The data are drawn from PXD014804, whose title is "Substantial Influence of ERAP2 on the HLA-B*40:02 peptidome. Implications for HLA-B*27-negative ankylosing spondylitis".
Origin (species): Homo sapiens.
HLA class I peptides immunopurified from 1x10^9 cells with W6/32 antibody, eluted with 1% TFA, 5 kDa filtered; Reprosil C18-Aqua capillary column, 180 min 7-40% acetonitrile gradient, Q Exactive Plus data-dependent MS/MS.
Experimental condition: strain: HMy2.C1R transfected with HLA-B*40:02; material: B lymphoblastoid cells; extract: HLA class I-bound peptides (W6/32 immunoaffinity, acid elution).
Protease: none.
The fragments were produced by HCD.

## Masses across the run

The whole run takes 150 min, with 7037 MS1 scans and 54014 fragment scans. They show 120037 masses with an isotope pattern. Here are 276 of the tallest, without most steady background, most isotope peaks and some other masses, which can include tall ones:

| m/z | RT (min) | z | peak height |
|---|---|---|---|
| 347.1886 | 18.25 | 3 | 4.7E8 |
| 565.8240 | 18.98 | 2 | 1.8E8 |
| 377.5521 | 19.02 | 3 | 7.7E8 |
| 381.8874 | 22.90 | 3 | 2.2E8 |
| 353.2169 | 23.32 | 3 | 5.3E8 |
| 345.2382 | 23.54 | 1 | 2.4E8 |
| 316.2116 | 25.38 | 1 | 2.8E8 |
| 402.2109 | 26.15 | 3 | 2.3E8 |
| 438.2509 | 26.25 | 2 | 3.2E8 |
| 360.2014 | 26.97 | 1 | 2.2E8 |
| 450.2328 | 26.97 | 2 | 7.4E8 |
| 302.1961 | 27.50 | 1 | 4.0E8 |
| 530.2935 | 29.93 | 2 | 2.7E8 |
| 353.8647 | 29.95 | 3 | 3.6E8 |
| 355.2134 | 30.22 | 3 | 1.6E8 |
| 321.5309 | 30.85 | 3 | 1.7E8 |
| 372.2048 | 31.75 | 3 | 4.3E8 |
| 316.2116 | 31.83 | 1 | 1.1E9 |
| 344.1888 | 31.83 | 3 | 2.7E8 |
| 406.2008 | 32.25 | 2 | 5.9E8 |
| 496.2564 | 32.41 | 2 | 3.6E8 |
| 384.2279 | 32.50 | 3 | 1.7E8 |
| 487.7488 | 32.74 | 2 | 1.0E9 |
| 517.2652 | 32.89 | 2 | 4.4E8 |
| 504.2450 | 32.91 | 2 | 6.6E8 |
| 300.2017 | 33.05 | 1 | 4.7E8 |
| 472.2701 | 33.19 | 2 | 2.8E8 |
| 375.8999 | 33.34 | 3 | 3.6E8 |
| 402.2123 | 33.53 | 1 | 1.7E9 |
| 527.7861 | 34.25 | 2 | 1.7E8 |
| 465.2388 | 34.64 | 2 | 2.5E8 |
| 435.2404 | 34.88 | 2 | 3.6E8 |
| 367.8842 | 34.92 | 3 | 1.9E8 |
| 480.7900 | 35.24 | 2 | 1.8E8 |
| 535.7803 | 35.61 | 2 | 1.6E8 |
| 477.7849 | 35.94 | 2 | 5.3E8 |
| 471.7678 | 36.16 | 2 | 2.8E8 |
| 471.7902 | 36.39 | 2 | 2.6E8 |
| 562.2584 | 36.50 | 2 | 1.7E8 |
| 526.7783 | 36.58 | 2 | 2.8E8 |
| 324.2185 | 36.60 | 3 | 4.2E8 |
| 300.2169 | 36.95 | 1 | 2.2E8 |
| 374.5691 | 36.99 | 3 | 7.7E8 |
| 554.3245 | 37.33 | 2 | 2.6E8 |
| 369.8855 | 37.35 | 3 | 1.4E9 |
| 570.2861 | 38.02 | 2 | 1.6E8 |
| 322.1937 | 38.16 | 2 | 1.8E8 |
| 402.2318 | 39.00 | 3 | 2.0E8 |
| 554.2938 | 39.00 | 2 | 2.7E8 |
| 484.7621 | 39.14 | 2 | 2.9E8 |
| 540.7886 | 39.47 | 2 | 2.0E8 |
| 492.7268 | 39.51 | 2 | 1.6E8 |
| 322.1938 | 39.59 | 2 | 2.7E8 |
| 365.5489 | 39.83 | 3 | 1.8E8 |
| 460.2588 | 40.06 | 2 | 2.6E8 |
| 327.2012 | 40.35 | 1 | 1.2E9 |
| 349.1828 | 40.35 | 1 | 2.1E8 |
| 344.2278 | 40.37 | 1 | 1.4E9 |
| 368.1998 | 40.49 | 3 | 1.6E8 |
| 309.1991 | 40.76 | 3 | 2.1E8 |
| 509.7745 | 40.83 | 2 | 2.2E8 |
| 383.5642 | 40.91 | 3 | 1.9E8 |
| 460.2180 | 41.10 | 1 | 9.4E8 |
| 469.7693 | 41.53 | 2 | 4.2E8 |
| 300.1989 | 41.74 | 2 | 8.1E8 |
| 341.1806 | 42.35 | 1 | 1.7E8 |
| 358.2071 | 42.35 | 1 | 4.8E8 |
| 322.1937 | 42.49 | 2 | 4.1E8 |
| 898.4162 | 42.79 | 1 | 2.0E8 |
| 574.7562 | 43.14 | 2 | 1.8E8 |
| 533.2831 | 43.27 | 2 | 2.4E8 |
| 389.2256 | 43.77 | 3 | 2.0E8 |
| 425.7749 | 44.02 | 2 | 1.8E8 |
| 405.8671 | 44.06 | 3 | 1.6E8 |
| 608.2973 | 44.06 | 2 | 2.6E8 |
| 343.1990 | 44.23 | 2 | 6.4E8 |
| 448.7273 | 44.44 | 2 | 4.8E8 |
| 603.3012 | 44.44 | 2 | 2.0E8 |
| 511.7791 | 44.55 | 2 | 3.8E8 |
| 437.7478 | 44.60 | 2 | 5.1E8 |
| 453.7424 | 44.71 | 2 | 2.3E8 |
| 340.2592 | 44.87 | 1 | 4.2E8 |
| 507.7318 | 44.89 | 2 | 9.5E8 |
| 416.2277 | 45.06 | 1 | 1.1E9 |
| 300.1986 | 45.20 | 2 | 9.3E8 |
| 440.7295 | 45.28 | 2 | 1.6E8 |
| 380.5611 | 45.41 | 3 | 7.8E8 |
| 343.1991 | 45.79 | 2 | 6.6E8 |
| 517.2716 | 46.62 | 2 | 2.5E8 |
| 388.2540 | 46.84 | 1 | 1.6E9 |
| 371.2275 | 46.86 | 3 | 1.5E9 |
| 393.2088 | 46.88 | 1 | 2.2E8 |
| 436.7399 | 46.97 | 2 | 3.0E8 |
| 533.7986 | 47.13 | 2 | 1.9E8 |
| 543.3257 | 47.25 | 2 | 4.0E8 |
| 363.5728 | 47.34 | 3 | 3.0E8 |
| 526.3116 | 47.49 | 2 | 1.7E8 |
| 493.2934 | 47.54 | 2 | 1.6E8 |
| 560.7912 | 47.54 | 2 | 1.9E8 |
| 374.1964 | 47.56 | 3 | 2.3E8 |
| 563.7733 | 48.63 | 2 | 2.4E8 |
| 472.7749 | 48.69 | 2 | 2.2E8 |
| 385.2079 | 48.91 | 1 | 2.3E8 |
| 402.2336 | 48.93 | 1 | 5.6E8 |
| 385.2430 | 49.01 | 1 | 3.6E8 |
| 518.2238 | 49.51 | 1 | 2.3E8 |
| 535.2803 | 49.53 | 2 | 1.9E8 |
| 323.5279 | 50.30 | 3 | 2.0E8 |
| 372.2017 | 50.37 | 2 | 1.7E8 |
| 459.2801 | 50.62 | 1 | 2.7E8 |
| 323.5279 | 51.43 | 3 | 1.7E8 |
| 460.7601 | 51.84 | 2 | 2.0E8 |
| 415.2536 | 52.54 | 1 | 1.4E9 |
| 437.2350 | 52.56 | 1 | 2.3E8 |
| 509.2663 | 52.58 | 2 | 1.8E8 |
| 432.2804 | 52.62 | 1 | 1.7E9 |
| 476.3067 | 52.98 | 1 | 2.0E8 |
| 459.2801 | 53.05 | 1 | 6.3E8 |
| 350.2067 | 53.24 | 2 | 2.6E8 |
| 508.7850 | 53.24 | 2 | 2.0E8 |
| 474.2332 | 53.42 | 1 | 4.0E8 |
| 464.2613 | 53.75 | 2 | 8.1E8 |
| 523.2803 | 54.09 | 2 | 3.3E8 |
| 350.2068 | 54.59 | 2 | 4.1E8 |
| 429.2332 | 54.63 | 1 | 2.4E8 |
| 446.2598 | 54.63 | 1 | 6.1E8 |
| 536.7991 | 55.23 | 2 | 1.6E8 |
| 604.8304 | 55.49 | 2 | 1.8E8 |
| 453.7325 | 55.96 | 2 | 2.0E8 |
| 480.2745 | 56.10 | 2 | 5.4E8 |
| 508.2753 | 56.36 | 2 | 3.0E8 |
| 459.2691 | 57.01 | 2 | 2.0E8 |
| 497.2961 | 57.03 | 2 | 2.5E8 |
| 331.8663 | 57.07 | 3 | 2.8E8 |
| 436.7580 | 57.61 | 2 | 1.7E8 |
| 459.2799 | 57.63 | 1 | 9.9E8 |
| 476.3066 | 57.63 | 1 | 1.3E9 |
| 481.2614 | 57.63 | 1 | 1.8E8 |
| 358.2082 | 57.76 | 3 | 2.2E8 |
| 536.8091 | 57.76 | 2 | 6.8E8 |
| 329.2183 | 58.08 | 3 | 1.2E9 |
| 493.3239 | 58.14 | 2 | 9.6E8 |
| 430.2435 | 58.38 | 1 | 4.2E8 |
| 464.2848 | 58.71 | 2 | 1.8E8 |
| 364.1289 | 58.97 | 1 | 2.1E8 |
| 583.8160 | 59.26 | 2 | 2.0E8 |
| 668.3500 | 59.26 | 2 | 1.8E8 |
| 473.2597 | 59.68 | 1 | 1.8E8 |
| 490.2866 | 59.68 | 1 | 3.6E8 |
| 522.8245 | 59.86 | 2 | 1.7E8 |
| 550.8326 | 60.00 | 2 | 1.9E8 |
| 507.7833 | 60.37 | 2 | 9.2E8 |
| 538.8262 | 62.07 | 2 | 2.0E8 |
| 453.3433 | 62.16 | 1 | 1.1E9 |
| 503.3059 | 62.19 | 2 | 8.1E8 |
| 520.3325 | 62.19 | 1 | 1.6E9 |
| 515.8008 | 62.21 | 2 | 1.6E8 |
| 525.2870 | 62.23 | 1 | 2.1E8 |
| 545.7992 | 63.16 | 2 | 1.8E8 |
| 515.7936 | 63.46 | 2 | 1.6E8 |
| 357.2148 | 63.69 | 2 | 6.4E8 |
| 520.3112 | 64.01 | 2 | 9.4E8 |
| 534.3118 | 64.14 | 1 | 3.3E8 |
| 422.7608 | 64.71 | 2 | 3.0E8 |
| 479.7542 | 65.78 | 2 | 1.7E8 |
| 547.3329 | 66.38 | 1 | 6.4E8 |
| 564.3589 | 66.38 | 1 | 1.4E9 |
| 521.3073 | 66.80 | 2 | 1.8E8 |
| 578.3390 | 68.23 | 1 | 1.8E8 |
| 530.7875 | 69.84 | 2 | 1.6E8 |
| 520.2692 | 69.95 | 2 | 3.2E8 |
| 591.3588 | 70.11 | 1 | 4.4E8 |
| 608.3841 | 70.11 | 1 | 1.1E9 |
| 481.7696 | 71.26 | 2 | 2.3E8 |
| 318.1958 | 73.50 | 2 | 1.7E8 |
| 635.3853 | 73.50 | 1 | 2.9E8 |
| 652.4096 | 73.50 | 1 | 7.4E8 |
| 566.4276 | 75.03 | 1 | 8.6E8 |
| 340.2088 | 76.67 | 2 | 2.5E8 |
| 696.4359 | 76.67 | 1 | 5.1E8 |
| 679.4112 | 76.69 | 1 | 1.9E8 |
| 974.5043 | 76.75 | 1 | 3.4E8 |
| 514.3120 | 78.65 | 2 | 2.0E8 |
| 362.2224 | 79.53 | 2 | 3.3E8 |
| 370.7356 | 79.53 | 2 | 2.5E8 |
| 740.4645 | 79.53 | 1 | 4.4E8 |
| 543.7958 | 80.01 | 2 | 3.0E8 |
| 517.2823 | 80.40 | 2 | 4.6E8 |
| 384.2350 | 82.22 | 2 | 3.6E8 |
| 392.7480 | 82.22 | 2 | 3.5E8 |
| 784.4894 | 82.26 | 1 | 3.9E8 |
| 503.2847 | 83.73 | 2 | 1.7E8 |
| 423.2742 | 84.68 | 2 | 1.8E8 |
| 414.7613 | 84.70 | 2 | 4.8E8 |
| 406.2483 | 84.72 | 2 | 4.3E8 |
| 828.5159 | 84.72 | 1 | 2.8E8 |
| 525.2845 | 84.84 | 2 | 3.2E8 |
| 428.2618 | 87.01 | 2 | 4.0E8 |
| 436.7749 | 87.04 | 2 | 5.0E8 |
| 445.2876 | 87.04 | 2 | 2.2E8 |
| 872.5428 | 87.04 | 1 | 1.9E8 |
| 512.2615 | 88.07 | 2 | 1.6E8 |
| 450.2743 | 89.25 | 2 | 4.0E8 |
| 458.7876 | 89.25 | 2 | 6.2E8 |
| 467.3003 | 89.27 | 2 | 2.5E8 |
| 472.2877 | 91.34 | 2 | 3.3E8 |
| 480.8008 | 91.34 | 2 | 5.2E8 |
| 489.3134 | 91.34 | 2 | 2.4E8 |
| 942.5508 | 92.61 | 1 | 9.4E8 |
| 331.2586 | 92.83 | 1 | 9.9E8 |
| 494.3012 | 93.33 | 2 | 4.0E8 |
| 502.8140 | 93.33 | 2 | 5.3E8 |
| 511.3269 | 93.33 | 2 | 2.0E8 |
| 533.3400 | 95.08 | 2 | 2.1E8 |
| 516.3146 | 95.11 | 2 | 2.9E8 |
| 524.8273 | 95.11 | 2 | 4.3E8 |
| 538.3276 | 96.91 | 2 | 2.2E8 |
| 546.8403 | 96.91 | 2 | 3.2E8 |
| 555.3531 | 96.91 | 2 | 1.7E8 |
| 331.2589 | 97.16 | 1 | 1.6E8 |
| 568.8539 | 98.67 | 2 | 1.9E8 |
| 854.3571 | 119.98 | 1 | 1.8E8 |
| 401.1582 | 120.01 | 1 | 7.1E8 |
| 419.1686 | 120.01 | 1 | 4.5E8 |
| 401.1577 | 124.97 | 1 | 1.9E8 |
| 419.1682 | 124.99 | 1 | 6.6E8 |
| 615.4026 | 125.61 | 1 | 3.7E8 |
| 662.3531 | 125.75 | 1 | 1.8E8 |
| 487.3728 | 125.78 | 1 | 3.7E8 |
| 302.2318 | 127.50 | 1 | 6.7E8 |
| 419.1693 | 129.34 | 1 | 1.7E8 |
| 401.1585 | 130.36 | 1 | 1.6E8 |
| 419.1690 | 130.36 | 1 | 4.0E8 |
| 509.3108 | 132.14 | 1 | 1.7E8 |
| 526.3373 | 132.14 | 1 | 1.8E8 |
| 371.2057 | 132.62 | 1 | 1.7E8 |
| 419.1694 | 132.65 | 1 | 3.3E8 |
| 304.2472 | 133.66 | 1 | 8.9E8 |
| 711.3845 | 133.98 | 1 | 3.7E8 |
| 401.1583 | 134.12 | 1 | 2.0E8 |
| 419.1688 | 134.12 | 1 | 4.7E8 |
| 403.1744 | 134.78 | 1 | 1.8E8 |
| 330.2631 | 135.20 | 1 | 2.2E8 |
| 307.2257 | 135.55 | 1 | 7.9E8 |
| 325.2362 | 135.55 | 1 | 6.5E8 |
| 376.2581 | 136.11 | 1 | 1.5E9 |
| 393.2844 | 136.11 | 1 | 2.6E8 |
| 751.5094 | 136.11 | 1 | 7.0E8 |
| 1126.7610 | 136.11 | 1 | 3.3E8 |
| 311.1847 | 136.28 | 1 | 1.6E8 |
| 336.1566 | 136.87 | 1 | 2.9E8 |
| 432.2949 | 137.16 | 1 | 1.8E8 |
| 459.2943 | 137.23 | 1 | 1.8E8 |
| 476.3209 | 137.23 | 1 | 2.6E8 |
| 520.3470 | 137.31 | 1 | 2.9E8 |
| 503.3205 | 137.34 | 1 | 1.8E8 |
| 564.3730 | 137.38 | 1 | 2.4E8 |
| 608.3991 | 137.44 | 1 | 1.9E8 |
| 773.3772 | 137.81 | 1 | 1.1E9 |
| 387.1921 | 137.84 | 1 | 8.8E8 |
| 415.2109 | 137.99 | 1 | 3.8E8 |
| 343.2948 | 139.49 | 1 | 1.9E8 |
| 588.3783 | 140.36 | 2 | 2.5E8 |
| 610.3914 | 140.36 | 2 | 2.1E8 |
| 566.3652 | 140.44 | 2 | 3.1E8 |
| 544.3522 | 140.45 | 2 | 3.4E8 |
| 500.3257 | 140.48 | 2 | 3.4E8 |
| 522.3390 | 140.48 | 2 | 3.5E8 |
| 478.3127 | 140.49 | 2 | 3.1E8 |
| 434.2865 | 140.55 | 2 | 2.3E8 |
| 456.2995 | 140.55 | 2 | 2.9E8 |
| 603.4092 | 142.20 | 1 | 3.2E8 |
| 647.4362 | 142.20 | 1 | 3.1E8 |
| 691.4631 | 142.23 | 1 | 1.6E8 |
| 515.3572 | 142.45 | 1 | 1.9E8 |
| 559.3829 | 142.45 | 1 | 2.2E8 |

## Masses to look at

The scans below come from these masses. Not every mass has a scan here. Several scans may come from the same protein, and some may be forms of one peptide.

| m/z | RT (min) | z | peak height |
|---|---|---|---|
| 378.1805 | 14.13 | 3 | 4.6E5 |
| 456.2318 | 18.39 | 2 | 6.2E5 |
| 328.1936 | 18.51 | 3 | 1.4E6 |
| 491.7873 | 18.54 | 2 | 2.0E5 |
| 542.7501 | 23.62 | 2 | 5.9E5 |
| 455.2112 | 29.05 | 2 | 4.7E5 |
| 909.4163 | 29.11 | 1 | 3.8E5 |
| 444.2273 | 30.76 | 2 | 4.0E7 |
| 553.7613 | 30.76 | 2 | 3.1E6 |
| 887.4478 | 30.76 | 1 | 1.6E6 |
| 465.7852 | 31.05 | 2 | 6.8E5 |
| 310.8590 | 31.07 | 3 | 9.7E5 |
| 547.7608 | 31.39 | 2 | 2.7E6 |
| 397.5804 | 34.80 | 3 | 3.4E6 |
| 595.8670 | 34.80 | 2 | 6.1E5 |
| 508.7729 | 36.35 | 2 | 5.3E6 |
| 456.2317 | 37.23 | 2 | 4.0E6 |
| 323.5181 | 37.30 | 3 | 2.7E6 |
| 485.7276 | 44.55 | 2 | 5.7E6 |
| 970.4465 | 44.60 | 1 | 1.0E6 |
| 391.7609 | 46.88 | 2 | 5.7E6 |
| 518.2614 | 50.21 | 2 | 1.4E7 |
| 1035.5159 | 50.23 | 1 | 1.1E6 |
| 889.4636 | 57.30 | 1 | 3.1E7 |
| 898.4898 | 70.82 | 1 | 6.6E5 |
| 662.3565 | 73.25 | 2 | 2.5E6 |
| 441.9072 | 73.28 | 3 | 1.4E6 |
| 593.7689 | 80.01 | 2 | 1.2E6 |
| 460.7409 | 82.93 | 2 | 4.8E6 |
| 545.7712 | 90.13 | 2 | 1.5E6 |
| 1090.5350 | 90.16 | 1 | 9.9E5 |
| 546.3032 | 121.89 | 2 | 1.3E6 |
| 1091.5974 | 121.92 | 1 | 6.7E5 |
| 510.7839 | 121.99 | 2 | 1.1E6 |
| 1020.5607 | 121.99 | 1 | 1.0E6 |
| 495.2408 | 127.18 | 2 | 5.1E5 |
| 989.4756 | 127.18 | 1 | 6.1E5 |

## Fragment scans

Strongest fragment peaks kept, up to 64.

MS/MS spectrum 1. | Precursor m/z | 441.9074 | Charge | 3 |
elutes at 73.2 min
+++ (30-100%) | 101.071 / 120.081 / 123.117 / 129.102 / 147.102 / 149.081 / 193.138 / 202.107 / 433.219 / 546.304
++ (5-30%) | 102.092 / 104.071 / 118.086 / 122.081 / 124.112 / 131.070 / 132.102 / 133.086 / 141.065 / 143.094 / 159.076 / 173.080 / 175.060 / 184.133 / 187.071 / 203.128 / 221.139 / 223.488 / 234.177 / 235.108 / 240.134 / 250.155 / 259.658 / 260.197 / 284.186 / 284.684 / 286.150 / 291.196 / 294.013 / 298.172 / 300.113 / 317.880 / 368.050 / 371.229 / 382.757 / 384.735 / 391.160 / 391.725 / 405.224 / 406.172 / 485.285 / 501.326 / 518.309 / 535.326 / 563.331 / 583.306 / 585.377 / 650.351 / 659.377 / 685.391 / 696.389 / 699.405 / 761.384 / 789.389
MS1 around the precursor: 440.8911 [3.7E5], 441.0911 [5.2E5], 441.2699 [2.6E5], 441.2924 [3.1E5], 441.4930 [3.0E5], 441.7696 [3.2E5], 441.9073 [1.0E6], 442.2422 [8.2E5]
Peptide call: REFIQDFQKL
Confidence: 0.99
Not ruled out: -
Protein: GTPase-activating protein and VPS9 domain-containing protein 1 (GAPVD1, Q14C86)
Annotated peaks: 433.219 (b3), 546.304 (b4), 120.081 (imm. F), 101.071 (imm. Q), 518.309 (a4), 260.197 (y2), 132.102 (y1), 650.351 (y5), 405.224 (a3), 761.384 (y6-17), 286.150 (b2), 789.389 (b6), 535.326 (y4), 371.229 (y3-17), 391.160 (internal QDF)

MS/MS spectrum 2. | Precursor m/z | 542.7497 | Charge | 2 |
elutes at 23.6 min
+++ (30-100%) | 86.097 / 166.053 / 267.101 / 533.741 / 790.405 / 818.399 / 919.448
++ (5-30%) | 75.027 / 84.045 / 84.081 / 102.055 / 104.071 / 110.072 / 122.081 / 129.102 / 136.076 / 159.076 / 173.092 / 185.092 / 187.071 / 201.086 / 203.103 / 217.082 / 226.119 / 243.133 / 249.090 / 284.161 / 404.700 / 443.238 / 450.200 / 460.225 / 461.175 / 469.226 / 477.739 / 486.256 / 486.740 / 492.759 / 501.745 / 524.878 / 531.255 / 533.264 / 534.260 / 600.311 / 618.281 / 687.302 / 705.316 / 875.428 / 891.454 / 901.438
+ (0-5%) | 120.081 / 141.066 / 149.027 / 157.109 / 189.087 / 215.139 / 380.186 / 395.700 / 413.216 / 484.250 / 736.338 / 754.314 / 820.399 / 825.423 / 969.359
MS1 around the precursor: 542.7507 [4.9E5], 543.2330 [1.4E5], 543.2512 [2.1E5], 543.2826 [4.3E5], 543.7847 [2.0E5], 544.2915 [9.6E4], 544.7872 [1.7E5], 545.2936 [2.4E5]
Peptide call: RESSASSLTM(+15.99)
Confidence: 0.99
Not ruled out: -
Protein: S-adenosyl-L-methionine-dependent tRNA 4-demethylwyosine synthase TYW1B (TYW1B, Q6NUM6)
Annotated peaks: 166.053 (y1), 267.101 (y2), 818.399 (b8), 919.448 (b9), 533.741 (p-18^2), 790.405 (a8), 86.097 (imm. L/I), 705.316 (b7), 249.090 (y2-18), 460.225 (b9^2), 891.454 (a9), 618.281 (b6), 901.438 (b9-18), 159.076 (internal SA), 203.103 (y2-64), 102.055 (imm. E), 687.302 (b7-18), 531.255 (b5), 84.045 (imm. E-18), 217.082 (internal ES), 141.066 (internal SA-18), 189.087 (internal ES-28), 380.186 (y3), 215.139 (internal LT)

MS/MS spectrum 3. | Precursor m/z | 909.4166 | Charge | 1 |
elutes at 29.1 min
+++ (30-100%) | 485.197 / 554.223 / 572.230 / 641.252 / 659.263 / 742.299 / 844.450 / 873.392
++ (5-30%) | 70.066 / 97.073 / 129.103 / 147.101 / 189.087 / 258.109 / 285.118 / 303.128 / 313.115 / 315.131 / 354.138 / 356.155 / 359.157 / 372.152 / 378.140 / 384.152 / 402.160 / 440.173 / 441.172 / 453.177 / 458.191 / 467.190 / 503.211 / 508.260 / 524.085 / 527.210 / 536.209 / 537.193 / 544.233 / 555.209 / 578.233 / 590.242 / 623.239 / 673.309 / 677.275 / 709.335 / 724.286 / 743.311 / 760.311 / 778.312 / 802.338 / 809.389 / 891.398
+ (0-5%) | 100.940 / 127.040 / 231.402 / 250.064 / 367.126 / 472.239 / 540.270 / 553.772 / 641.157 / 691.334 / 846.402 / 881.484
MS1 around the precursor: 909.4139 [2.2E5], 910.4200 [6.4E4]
Peptide call: AEGGSTSSTL
Confidence: 0.99
Not ruled out: -
Protein: General transcription factor IIF subunit 1 (GTF2F1, P35269)
Annotated peaks: 572.230 (b7-18), 485.197 (b6-18), 659.263 (b8-18), 508.260 (y5), 503.211 (b6), 384.152 (b5-18), 760.311 (b9-18), 315.131 (b4), 709.335 (y8), 590.242 (b7), 258.109 (b3), 891.398 (p-18), 677.275 (b8), 402.160 (b5), 778.312 (b9), 303.128 (internal GGST), 691.334 (y8-18)

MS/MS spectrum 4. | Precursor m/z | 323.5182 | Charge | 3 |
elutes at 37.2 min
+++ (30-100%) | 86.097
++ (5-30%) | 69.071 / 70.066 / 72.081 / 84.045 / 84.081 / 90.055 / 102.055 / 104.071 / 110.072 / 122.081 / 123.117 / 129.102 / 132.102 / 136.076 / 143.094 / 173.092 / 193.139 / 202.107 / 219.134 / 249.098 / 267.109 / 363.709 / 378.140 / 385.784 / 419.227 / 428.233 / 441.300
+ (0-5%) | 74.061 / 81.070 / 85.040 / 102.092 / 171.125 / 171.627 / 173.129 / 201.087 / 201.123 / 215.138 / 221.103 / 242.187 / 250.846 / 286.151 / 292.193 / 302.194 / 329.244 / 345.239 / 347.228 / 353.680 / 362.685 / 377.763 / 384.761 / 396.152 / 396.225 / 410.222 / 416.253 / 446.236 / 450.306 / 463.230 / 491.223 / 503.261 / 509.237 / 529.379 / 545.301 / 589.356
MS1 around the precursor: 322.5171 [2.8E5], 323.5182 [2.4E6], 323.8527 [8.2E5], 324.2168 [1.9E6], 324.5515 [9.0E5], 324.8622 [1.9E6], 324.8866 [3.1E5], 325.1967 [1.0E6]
Peptide call: IEHEIKSL
Confidence: 0.98
Not ruled out: -
Protein: Signal transducer and activator of transcription 1-alpha/beta (STAT1, P42224)
Annotated peaks: 86.097 (imm. L/I), 419.227 (b7^2), 132.102 (y1), 84.081 (imm. K-17), 102.055 (imm. E), 428.233 (y7^2), 219.134 (y2), 110.072 (imm. H), 363.709 (y6^2), 378.140 (internal EHE-18), 84.045 (imm. E-18), 347.228 (y3), 396.152 (internal EHE), 201.123 (y2-18), 589.356 (y5), 215.138 (a2), 410.222 (b7-18^2), 509.237 (b4), 491.223 (b4-18)

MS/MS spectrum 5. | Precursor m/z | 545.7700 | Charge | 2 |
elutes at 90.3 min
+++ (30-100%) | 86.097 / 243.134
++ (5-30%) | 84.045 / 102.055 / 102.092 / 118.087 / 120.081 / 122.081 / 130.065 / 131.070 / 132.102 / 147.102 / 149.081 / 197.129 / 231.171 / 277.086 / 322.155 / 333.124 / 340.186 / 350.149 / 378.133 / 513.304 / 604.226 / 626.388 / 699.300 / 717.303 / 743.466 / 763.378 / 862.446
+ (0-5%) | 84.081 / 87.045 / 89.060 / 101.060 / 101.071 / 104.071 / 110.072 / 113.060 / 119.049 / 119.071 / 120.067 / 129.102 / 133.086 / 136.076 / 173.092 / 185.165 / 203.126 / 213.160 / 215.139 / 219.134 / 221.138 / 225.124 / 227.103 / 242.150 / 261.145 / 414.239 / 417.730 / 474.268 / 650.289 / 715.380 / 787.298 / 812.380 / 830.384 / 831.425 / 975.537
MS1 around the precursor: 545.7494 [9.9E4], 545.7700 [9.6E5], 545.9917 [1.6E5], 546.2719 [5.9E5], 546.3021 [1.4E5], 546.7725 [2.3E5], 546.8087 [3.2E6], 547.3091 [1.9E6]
Peptide call: M(+15.99)ETPELIEL
Confidence: 0.99
Not ruled out: -
Protein: Splicing factor 3B subunit 2 (SF3B2, Q13435)
Annotated peaks: 86.097 (imm. L/I), 243.134 (y2-18), 132.102 (y1), 102.055 (imm. E), 717.303 (b6), 340.186 (internal PEL), 84.045 (imm. E-18), 378.133 (b3), 604.226 (b5), 699.300 (b6-18), 277.086 (b2), 830.384 (b7), 261.145 (y2), 227.103 (internal PE), 812.380 (b7-18)

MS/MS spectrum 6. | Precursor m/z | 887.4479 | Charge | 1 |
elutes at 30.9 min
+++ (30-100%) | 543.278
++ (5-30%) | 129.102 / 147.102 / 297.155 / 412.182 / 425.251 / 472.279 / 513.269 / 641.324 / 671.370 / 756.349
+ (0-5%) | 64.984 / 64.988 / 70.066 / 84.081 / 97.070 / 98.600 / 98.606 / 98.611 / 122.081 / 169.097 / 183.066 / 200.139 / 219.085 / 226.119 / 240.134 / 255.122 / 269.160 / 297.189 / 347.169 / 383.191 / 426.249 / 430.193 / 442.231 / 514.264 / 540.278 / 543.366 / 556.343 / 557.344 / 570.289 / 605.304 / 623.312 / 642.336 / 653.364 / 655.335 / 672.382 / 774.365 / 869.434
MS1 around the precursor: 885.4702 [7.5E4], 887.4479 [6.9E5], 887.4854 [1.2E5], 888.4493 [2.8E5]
Peptide call: SEKPAGADL
Confidence: 0.99
Not ruled out: -
Protein: Elongin-A (ELOA, Q14241)
Annotated peaks: 543.278 (y6), 412.182 (internal PAGAD), 671.370 (y7), 297.155 (internal PAGA), 641.324 (b7), 756.349 (b8), 513.269 (b5), 84.081 (imm. K-17), 869.434 (p-18), 442.231 (b4), 570.289 (b6), 169.097 (internal PA), 226.119 (internal PAG), 653.364 (y7-18), 623.312 (b7-18), 70.066 (imm. P)

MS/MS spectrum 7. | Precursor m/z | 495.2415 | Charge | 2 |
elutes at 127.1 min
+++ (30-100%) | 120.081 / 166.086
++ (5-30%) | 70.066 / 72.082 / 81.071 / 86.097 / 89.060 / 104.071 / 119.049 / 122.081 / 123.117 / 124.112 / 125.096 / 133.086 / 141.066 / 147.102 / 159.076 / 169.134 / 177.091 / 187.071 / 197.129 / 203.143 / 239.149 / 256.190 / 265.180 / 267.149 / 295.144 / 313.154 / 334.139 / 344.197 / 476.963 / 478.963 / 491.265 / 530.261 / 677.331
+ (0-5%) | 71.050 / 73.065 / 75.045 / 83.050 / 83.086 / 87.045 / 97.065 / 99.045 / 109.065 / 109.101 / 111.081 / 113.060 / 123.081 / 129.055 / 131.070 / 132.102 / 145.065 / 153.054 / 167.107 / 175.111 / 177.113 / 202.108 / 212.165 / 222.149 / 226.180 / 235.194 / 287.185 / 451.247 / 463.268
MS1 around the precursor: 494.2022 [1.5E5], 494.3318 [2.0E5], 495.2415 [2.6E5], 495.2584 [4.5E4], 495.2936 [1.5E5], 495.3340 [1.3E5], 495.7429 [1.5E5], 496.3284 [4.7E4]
Peptide call: GEFPVFFF
Confidence: 0.99
Not ruled out: -
Protein: Histone-lysine N-methyltransferase NSD2 (NSD2, O96028)
Annotated peaks: 120.081 (imm. F), 166.086 (y1), 344.197 (internal FPV), 187.071 (b2), 313.154 (y2), 72.082 (imm. V), 159.076 (a2), 70.066 (imm. P), 295.144 (y2-18), 491.265 (internal FPVF), 334.139 (b3), 677.331 (b6), 530.261 (b5)

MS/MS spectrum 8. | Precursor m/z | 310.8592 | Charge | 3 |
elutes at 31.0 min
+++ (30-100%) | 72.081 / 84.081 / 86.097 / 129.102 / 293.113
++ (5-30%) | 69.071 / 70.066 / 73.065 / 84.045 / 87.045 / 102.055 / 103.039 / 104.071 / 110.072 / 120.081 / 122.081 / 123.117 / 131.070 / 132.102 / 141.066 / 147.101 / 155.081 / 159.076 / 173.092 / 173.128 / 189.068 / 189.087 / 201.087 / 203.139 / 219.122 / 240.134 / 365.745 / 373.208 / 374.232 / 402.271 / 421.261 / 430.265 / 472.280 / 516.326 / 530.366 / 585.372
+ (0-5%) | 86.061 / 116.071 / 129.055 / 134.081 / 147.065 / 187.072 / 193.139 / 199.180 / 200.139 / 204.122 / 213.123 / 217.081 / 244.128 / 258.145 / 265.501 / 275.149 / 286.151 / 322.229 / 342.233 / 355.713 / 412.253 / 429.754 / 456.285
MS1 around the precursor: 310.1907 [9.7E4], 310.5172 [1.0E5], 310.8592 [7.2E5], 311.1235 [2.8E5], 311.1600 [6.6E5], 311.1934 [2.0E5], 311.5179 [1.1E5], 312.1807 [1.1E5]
Peptide call: AESLKAKAL
Confidence: 0.99
Not ruled out: -
Protein: Proline and serine-rich protein 3 (PROSER3, Q2NL68)
Annotated peaks: 86.097 (imm. L/I), 84.081 (imm. K-17), 173.092 (a2), 132.102 (y1), 102.055 (imm. E), 421.261 (y8-18^2), 84.045 (imm. E-18), 365.745 (y7^2), 530.366 (y5), 430.265 (y8^2), 402.271 (y4), 201.087 (b2), 203.139 (y2), 355.713 (b7-18^2), 322.229 (y6^2)

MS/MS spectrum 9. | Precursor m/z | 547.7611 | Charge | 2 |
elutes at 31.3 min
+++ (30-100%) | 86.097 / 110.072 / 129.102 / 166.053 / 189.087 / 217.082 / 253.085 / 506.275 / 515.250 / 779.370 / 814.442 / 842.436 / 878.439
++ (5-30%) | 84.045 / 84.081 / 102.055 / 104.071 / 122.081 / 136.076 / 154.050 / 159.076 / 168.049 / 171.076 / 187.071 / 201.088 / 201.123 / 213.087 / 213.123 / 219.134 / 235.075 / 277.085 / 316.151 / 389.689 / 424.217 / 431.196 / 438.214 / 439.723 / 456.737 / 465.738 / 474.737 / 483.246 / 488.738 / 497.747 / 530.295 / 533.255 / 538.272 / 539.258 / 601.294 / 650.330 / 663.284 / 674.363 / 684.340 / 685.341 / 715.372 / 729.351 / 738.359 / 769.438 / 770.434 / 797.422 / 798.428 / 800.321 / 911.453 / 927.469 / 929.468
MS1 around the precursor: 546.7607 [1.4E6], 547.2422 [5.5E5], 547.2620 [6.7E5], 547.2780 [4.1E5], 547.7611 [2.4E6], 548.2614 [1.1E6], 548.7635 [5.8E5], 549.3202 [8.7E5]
Peptide call: SEVERQLSM(+15.99)
Confidence: 0.99
Not ruled out: -
Protein: BICD family-like cargo adapter 1 (BICDL1, Q6ZP65)
Annotated peaks: 166.053 (y1), 217.082 (b2), 189.087 (a2), 253.085 (y2), 878.439 (y7), 842.436 (b7), 86.097 (imm. L/I), 779.370 (y6), 814.442 (a7), 929.468 (b8), 729.351 (b6), 650.330 (y5), 102.055 (imm. E), 439.723 (y7^2), 84.045 (imm. E-18), 715.372 (y6-64), 601.294 (b5), 201.123 (internal LS), 911.453 (b8-18), 235.075 (y2-18), 316.151 (b3)

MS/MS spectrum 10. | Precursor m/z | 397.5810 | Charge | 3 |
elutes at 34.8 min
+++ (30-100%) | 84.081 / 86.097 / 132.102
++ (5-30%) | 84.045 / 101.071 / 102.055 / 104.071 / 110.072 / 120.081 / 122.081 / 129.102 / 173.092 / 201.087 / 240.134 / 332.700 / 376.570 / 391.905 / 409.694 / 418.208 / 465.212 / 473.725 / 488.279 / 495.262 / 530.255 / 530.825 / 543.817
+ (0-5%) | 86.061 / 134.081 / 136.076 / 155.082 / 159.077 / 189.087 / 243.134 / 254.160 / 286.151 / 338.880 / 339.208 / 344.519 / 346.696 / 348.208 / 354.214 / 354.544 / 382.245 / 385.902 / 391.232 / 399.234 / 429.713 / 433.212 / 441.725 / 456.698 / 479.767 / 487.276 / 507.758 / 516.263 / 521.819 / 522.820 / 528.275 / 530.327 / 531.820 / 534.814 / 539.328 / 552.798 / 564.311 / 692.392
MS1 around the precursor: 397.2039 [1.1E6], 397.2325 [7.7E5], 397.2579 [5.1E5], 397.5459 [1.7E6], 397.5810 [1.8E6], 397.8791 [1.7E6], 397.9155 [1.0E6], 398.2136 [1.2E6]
Peptide call: KEKKIREFI
Confidence: 0.95
Not ruled out: -
Protein: GTPase-activating protein and VPS9 domain-containing protein 1 (GAPVD1, Q14C86)
Annotated peaks: 86.097 (imm. L/I), 132.102 (y1), 84.081 (imm. K-17), 391.905 (p-17^3), 84.045 (imm. E-18), 102.055 (imm. E), 240.134 (b2-18), 120.081 (imm. F), 522.820 (y8-18^2), 531.820 (y8^2), 399.234 (internal IRE), 530.327 (b8^2), 564.311 (y4), 339.208 (y5^2)

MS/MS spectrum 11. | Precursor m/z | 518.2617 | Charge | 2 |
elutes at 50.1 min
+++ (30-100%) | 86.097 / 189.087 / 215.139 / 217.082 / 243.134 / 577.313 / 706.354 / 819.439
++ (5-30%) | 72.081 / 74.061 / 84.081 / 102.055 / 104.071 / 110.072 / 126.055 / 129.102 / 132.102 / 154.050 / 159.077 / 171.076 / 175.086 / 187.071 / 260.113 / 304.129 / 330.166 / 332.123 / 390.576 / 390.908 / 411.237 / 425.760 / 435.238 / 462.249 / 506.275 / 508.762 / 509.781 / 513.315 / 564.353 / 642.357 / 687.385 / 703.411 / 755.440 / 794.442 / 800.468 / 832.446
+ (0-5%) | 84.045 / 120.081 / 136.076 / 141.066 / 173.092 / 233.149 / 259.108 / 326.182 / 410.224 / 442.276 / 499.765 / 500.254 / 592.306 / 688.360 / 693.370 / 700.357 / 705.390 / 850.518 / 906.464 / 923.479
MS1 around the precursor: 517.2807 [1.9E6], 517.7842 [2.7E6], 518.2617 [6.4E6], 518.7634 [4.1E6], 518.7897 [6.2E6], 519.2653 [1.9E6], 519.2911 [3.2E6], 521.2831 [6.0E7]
Peptide call: SELEAARM(+15.99)L
Confidence: 0.99
Not ruled out: -
Protein: Protein FAM98A (FAM98A, Q8NCA5)
Annotated peaks: 86.097 (imm. L/I), 217.082 (b2), 189.087 (a2), 577.313 (y5), 706.354 (y6), 215.139 (y2-64), 243.134 (internal EL), 819.439 (y7), 132.102 (y1), 642.357 (y6-64), 755.440 (y7-64), 330.166 (b3), 513.315 (y5-64), 506.275 (y4), 102.055 (imm. E), 435.238 (y3), 442.276 (y4-64), 84.045 (imm. E-18), 410.224 (y7^2)

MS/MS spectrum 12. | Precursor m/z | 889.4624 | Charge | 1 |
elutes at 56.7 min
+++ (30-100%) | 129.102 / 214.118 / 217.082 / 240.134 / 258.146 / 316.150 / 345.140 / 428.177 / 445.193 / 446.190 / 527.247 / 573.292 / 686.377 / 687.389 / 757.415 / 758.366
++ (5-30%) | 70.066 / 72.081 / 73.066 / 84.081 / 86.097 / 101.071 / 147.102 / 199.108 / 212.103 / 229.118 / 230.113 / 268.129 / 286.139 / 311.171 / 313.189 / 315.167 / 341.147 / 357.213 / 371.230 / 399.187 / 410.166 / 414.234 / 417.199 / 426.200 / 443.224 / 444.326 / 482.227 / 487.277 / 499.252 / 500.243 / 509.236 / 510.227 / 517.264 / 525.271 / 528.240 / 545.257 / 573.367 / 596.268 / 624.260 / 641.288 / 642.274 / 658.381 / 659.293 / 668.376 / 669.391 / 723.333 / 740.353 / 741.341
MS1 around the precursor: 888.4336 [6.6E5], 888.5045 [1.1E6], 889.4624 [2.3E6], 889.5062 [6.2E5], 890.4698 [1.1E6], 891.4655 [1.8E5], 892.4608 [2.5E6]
Peptide call: SEQTVNVL
Confidence: 0.99
Not ruled out: -
Protein: General transcription factor IIF subunit 1 (GTF2F1, P35269)
Annotated peaks: 527.247 (b5-18), 428.177 (b4-18), 758.366 (b7), 446.190 (b4), 345.140 (b3), 217.082 (b2), 545.257 (b5), 740.353 (b7-18), 641.288 (b6-18), 101.071 (imm. Q), 642.274 (b6-17), 659.293 (b6), 414.234 (internal TVNV), 741.341 (b7-17), 72.081 (imm. V), 315.167 (internal TVN), 517.264 (a5), 86.097 (imm. L/I), 313.189 (internal VNV), 443.224 (internal QTVN)

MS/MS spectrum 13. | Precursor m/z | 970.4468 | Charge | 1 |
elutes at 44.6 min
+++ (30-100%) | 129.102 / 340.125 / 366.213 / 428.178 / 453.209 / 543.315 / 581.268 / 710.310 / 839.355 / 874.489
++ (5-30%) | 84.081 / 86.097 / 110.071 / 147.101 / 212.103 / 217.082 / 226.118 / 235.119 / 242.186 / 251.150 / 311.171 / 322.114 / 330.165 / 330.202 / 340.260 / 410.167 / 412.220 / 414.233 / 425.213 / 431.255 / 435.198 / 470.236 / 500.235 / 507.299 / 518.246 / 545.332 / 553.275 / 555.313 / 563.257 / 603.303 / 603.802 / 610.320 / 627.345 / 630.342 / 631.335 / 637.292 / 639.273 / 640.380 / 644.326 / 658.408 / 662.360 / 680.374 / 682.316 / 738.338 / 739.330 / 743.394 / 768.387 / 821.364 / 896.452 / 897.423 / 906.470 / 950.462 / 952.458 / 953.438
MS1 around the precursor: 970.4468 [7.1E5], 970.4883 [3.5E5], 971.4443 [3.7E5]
Peptide call: SDHIQEEL
Confidence: 0.99
Not ruled out: -
Protein: Retrotransposon-derived protein PEG10 (PEG10, Q86TG7)
Annotated peaks: 340.125 (b3), 453.209 (b4), 710.310 (b6), 581.268 (b5), 839.355 (b7), 425.213 (a4), 110.071 (imm. H), 768.387 (y6), 500.235 (y4-18), 682.316 (a6), 86.097 (imm. L/I), 518.246 (y4), 435.198 (b4-18), 563.257 (b5-18), 631.335 (y5), 553.275 (a5)

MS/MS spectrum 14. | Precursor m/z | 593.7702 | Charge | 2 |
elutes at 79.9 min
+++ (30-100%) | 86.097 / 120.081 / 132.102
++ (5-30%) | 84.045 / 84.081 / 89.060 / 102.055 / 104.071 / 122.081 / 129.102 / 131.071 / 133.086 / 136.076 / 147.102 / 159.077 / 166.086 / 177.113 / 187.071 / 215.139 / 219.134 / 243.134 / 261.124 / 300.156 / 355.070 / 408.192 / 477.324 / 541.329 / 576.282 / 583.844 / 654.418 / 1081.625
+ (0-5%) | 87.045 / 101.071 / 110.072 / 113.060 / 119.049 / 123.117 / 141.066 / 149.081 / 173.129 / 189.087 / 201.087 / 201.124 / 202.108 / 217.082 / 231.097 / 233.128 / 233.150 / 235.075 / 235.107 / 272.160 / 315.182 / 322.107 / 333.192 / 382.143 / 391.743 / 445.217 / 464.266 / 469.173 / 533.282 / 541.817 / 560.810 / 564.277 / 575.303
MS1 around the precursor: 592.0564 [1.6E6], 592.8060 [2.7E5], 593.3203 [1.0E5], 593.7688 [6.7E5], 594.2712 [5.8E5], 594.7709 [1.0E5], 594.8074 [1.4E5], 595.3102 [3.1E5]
Peptide call: GEIEASSM(+15.99)FSL
Confidence: 0.90
Not ruled out: -
Protein: Integrin alpha-L (ITGAL, P20701)
Annotated peaks: 86.097 (imm. L/I), 120.081 (imm. F), 132.102 (y1), 187.071 (b2), 219.134 (y2), 102.055 (imm. E), 300.156 (b3), 159.077 (a2), 84.045 (imm. E-18), 469.173 (internal SSM(+15.99)F), 201.124 (y2-18), 382.143 (internal SM(+15.99)F), 272.160 (a3), 322.107 (internal SSM(+15.99))

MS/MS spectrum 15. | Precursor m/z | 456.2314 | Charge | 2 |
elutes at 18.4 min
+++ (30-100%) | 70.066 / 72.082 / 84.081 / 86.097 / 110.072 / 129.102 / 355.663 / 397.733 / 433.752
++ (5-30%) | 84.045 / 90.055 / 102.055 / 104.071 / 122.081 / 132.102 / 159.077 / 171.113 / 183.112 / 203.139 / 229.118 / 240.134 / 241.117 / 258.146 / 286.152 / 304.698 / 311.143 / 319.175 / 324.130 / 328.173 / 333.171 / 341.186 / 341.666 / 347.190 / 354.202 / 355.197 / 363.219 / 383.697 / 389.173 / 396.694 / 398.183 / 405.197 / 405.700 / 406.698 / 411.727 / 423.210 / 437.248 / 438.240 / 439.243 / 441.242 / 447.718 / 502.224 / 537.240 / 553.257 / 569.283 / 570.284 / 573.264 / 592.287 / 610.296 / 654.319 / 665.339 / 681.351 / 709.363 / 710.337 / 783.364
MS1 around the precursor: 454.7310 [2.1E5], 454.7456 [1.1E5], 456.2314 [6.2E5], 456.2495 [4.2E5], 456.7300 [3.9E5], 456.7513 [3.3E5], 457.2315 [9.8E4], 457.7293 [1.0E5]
Peptide call: KEVNGHEV
Confidence: 0.90
Not ruled out: -
Protein: Protein PALS2 (PALS2, Q9NZW5)
Annotated peaks: 84.081 (imm. K-17), 110.072 (imm. H), 72.082 (imm. V), 447.718 (p-17^2), 102.055 (imm. E), 229.118 (y2-18), 241.117 (b2-17), 333.171 (b6^2), 654.319 (y6), 665.339 (b6), 240.134 (b2-18), 783.364 (y7), 84.045 (imm. E-18), 537.240 (y5-18), 389.173 (b7-17^2), 324.130 (internal GHE), 258.146 (b2)

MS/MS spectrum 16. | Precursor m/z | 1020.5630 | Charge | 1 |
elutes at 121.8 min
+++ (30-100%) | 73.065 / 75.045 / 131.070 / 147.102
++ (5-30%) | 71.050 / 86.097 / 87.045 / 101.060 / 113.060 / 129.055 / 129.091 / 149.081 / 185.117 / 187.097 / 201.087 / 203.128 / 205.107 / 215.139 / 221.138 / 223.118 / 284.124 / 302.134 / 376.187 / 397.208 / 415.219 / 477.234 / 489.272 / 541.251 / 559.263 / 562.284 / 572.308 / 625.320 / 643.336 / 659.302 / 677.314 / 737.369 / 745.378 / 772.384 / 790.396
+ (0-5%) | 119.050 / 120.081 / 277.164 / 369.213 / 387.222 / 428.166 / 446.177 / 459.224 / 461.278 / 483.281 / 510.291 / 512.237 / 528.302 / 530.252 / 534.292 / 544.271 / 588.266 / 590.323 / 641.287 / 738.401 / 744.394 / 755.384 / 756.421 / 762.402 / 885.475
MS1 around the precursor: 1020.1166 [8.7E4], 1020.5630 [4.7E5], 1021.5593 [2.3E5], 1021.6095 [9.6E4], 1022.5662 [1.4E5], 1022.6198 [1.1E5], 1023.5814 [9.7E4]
Peptide call: AETLFDILV
Confidence: 0.99
Not ruled out: -
Protein: eIF5-mimic protein 2 (BZW1, Q7L1Q6)
Annotated peaks: 677.314 (b6), 376.187 (internal LFD), 302.134 (b3), 477.234 (internal TLFD), 397.208 (b4-18), 659.302 (b6-18), 790.396 (b7), 415.219 (b4), 772.384 (b7-18), 86.097 (imm. L/I), 489.272 (internal LFDI), 562.284 (b5), 201.087 (b2), 762.402 (a7), 544.271 (b5-18), 120.081 (imm. F), 885.475 (b8-18), 387.222 (a4), 534.292 (a5)

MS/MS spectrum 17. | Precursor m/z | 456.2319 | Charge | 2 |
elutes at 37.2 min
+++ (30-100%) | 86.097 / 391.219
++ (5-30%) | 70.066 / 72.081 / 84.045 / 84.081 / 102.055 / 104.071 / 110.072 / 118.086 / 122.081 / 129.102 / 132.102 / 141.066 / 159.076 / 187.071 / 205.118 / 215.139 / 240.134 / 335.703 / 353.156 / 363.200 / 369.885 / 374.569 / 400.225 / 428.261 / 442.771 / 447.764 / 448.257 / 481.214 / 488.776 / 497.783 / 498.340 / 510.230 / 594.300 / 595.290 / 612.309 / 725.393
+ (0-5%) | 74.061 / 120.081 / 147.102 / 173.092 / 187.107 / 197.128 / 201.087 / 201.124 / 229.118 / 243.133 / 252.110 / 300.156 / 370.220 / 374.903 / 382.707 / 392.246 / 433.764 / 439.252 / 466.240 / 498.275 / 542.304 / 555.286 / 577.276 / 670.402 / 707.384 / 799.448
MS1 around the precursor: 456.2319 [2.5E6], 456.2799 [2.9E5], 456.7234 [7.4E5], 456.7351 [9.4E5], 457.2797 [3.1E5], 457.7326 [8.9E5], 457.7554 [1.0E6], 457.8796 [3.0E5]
Peptide call: GEIGGHTQI
Confidence: 0.99
Not ruled out: -
Protein: Target of Nesh-SH3 (ABI3BP, Q7Z7G0)
Annotated peaks: 86.097 (imm. L/I), 187.071 (b2), 612.309 (y6), 159.076 (a2), 725.393 (y7), 110.072 (imm. H), 132.102 (y1), 594.300 (y6-18), 363.200 (y7^2), 102.055 (imm. E), 84.045 (imm. E-18), 595.290 (y6-17), 353.156 (internal GGHT), 252.110 (internal GGH), 74.061 (imm. T), 243.133 (y2-17), 707.384 (y7-18), 300.156 (b3), 555.286 (y5)

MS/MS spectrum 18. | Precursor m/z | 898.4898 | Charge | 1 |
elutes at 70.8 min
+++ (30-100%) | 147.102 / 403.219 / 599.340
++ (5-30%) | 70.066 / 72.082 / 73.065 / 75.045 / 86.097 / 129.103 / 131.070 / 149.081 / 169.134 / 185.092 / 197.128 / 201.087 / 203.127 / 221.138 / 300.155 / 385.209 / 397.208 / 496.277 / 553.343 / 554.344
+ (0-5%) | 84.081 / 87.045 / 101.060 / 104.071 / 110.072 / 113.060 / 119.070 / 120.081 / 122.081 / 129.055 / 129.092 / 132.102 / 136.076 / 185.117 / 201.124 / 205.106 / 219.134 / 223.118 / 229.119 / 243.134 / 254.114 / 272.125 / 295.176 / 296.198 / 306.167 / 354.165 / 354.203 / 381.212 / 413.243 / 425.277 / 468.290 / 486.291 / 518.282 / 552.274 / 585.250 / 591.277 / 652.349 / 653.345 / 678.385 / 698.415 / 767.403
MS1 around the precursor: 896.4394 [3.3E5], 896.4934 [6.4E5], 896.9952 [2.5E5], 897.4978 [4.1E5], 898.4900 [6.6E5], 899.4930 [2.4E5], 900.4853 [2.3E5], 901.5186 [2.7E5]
Peptide call: AEVPVPSSL
Confidence: 0.99
Not ruled out: -
Protein: 3'-5' exoribonuclease HELZ2 (HELZ2, Q9BYK8)
Annotated peaks: 403.219 (y4), 599.340 (y6), 397.208 (b4), 86.097 (imm. L/I), 300.155 (b3), 197.128 (internal VP), 169.134 (internal VP-28), 496.277 (b5), 185.092 (internal PS), 72.082 (imm. V), 201.087 (b2), 70.066 (imm. P), 385.209 (y4-18), 201.124 (y2-18), 272.125 (internal PSS), 132.102 (y1), 219.134 (y2), 698.415 (y7), 381.212 (internal PVPS), 296.198 (internal VPV), 229.119 (internal EV), 254.114 (internal PSS-18), 306.167 (y3)

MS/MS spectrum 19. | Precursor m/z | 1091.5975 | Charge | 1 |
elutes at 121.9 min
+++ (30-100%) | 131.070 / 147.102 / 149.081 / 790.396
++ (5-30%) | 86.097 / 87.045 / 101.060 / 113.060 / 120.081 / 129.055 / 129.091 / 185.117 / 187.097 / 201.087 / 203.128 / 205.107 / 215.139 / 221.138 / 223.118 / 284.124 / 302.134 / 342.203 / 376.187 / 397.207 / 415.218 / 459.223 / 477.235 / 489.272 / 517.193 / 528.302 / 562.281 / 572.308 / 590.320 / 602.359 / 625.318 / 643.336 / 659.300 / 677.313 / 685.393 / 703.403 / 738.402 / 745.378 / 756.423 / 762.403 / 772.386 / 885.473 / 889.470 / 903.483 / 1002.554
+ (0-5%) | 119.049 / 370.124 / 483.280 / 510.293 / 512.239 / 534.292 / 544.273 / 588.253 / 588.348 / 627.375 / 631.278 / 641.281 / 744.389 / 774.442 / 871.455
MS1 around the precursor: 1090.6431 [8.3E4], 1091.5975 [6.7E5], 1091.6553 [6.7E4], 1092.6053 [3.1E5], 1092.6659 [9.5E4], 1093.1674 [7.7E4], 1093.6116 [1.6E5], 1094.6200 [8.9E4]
Against scan 16, the neutral mass is about 71.03 Da heavier. Recurring here: scan 16's b2, b3, b4, b5, b6 and b7.
Peptide call: AETLFDILVA
Confidence: 0.99
Not ruled out: -
Protein: eIF5-mimic protein 2 (BZW1, Q7L1Q6)
Annotated peaks: 790.396 (b7), 677.313 (b6), 772.386 (b7-18), 659.300 (b6-18), 477.235 (internal TLFD), 376.187 (internal LFD), 903.483 (b8), 415.218 (b4), 885.473 (b8-18), 302.134 (b3), 489.272 (internal LFDI), 86.097 (imm. L/I), 762.403 (a7), 342.203 (internal DIL), 562.281 (b5), 120.081 (imm. F), 1002.554 (b9), 201.087 (b2), 534.292 (a5), 544.273 (b5-18)

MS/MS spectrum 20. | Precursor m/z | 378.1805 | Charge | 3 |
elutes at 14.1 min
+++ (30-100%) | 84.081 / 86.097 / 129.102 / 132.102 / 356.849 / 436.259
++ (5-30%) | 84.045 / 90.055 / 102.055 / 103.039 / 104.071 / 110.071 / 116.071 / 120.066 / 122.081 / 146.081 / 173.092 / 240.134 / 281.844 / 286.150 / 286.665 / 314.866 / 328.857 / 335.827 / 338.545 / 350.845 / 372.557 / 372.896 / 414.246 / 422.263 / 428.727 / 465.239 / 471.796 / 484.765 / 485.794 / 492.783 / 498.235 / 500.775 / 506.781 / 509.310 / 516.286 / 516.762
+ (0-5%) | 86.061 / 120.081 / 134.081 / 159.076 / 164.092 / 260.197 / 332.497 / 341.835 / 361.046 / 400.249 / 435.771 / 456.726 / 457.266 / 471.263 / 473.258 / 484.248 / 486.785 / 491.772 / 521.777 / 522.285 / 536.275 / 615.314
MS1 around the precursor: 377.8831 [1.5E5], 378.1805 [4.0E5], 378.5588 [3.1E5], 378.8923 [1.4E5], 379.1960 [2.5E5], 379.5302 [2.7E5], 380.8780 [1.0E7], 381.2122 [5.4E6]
Peptide call: none found

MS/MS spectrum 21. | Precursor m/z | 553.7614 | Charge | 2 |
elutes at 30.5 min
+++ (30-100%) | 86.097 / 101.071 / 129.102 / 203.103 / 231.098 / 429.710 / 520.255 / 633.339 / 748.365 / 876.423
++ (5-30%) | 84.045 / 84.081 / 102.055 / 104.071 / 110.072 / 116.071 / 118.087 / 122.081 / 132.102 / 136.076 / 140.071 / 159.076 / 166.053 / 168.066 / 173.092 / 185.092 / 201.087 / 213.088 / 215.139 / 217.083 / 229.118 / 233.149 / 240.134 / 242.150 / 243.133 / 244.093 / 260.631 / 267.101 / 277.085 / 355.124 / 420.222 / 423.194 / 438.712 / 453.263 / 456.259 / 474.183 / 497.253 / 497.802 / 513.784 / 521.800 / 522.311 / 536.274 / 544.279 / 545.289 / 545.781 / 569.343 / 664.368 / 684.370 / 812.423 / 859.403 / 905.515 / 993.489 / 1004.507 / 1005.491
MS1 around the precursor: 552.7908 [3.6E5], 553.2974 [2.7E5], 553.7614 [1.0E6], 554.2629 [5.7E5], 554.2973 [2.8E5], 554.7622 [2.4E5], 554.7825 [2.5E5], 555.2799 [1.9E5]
Peptide call: TEQDLPRTM(+15.99)
Confidence: 0.99
Not ruled out: -
Protein: Zinc finger MYM-type protein 3 (ZMYM3, Q14202)
Annotated peaks: 520.255 (y4), 203.103 (a2), 231.098 (b2), 86.097 (imm. L/I), 876.423 (y7), 748.365 (y6), 429.710 (y7-18^2), 101.071 (imm. Q), 633.339 (y5), 84.045 (imm. E-18), 244.093 (internal QD), 812.423 (y7-64), 474.183 (b4), 102.055 (imm. E), 166.053 (y1), 456.259 (y4-64), 260.631 (y4^2), 859.403 (y7-17), 438.712 (y7^2), 213.088 (b2-18), 684.370 (y6-64), 229.118 (internal DL), 267.101 (y2), 569.343 (y5-64)

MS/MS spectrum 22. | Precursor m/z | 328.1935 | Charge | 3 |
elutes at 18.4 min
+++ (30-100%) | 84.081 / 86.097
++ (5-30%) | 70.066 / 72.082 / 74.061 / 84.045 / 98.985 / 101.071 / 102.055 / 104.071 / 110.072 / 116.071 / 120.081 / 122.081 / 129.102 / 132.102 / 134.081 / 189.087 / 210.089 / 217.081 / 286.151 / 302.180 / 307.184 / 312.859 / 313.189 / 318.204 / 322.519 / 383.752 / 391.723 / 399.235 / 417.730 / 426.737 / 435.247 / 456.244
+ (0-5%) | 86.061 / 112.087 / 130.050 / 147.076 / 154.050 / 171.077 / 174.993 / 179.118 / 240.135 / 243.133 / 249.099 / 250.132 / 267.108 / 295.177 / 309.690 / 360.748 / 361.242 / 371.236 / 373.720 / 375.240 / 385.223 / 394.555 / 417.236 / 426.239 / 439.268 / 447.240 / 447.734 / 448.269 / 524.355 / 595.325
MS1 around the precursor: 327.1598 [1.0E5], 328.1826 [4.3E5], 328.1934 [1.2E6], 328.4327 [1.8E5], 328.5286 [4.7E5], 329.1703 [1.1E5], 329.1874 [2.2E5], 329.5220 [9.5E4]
Peptide call: SEHKIKQL
Confidence: 0.95
Not ruled out: -
Protein: X-linked retinitis pigmentosa GTPase regulator (RPGR, Q92834)
Annotated peaks: 86.097 (imm. L/I), 84.081 (imm. K-17), 110.072 (imm. H), 84.045 (imm. E-18), 102.055 (imm. E), 189.087 (a2), 132.102 (y1), 383.752 (y6^2), 217.081 (b2), 322.519 (p-17^3), 417.730 (b7-17^2), 101.071 (imm. Q), 426.239 (b7^2), 375.240 (y6-17^2), 417.236 (b7-18^2), 243.133 (y2-17), 595.325 (b5), 439.268 (y7-18^2), 371.236 (y3-17), 448.269 (y7^2)

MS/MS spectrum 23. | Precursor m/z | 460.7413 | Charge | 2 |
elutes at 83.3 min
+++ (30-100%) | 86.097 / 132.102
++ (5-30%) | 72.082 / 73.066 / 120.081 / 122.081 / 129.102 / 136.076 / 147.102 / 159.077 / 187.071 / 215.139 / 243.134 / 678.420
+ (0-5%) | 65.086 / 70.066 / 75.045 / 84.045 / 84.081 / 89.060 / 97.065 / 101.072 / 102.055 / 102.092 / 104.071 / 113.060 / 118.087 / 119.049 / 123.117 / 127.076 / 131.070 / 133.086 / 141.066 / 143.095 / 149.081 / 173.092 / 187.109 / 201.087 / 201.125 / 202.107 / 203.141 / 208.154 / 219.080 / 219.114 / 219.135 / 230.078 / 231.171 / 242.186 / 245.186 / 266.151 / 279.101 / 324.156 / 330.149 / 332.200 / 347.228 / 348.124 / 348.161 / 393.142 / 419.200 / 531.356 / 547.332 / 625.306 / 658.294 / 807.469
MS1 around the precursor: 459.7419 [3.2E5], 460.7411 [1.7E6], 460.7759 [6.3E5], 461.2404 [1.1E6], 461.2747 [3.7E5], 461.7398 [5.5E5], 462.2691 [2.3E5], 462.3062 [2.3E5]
Peptide call: TVMAGELSL
Confidence: 0.35
Not ruled out: GELSLM(+15.99)AAL (prob. 0.25)
Annotated peaks for the first candidate: 86.097 (imm. L/I), 132.102 (y1), 72.082 (imm. V), 215.139 (internal EL-28), 243.134 (internal EL), 187.071 (internal GE), 159.077 (internal GE-28), 219.135 (y2), 102.055 (imm. E), 84.045 (imm. E-18), 201.125 (b2)

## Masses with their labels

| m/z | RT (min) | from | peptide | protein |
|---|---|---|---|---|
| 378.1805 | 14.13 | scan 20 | unassigned | - |
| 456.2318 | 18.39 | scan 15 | KEVNGHEV | PALS2 |
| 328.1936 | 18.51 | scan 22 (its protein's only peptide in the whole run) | SEHKIKQL | RPGR (rests on one peptide) |
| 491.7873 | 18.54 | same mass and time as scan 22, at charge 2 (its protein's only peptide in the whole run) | SEHKIKQL | RPGR (rests on one peptide) |
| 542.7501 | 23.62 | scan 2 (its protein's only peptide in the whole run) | RESSASSLTM(+15.99) | TYW1B (rests on one peptide) |
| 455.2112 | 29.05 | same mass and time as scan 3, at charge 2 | AEGGSTSSTL | GTF2F1 |
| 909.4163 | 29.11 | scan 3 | AEGGSTSSTL | GTF2F1 |
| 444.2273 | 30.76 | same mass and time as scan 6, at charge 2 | SEKPAGADL | ELOA |
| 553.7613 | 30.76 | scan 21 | TEQDLPRTM(+15.99) | ZMYM3 |
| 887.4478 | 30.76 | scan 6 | SEKPAGADL | ELOA |
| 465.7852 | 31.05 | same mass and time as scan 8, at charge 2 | AESLKAKAL | PROSER3 |
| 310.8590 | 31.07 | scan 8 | AESLKAKAL | PROSER3 |
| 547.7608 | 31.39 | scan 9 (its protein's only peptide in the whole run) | SEVERQLSM(+15.99) | BICDL1 (rests on one peptide) |
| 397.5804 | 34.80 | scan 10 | KEKKIREFI | GAPVD1 |
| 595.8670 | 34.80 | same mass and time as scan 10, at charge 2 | KEKKIREFI | GAPVD1 |
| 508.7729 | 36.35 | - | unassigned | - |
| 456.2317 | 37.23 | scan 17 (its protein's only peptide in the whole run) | GEIGGHTQI | ABI3BP (rests on one peptide) |
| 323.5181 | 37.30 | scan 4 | IEHEIKSL | STAT1 |
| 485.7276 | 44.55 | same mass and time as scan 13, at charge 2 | SDHIQEEL | PEG10 |
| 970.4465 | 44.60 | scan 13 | SDHIQEEL | PEG10 |
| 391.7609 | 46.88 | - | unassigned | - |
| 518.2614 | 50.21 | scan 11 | SELEAARM(+15.99)L | FAM98A |
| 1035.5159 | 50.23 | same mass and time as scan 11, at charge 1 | SELEAARM(+15.99)L | FAM98A |
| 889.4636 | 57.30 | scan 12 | SEQTVNVL | GTF2F1 |
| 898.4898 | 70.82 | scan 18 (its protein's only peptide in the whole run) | AEVPVPSSL | HELZ2 (rests on one peptide) |
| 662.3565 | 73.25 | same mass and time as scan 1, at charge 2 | REFIQDFQKL | GAPVD1 |
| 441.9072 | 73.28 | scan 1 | REFIQDFQKL | GAPVD1 |
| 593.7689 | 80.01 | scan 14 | GEIEASSM(+15.99)FSL | ITGAL |
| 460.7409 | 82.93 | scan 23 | TVMAGELSL (only a guess) | - |
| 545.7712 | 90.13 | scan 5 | M(+15.99)ETPELIEL | SF3B2 |
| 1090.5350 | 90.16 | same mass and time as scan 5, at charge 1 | M(+15.99)ETPELIEL | SF3B2 |
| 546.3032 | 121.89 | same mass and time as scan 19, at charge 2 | AETLFDILVA | BZW1 |
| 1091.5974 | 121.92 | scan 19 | AETLFDILVA | BZW1 |
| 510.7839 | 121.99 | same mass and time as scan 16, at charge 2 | AETLFDILV | BZW1 |
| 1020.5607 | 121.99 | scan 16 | AETLFDILV | BZW1 |
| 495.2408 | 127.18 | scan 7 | GEFPVFFF | NSD2 |
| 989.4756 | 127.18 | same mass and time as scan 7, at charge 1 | GEFPVFFF | NSD2 |

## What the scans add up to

- Scans 1 and 10: 2 peptides of GTPase-activating protein and VPS9 domain-containing protein 1 (GAPVD1, Q14C86). These scans cover residues 1261-1275 of its 1478 residues.
- Scans 3 and 12: 2 peptides of General transcription factor IIF subunit 1 (GTF2F1, P35269). These scans cover residues 392-401 and 486-493 of its 517 residues.
- Scans 16 and 19: 2 peptides of eIF5-mimic protein 2 (BZW1, Q7L1Q6). These scans cover residues 67-76 of its 419 residues.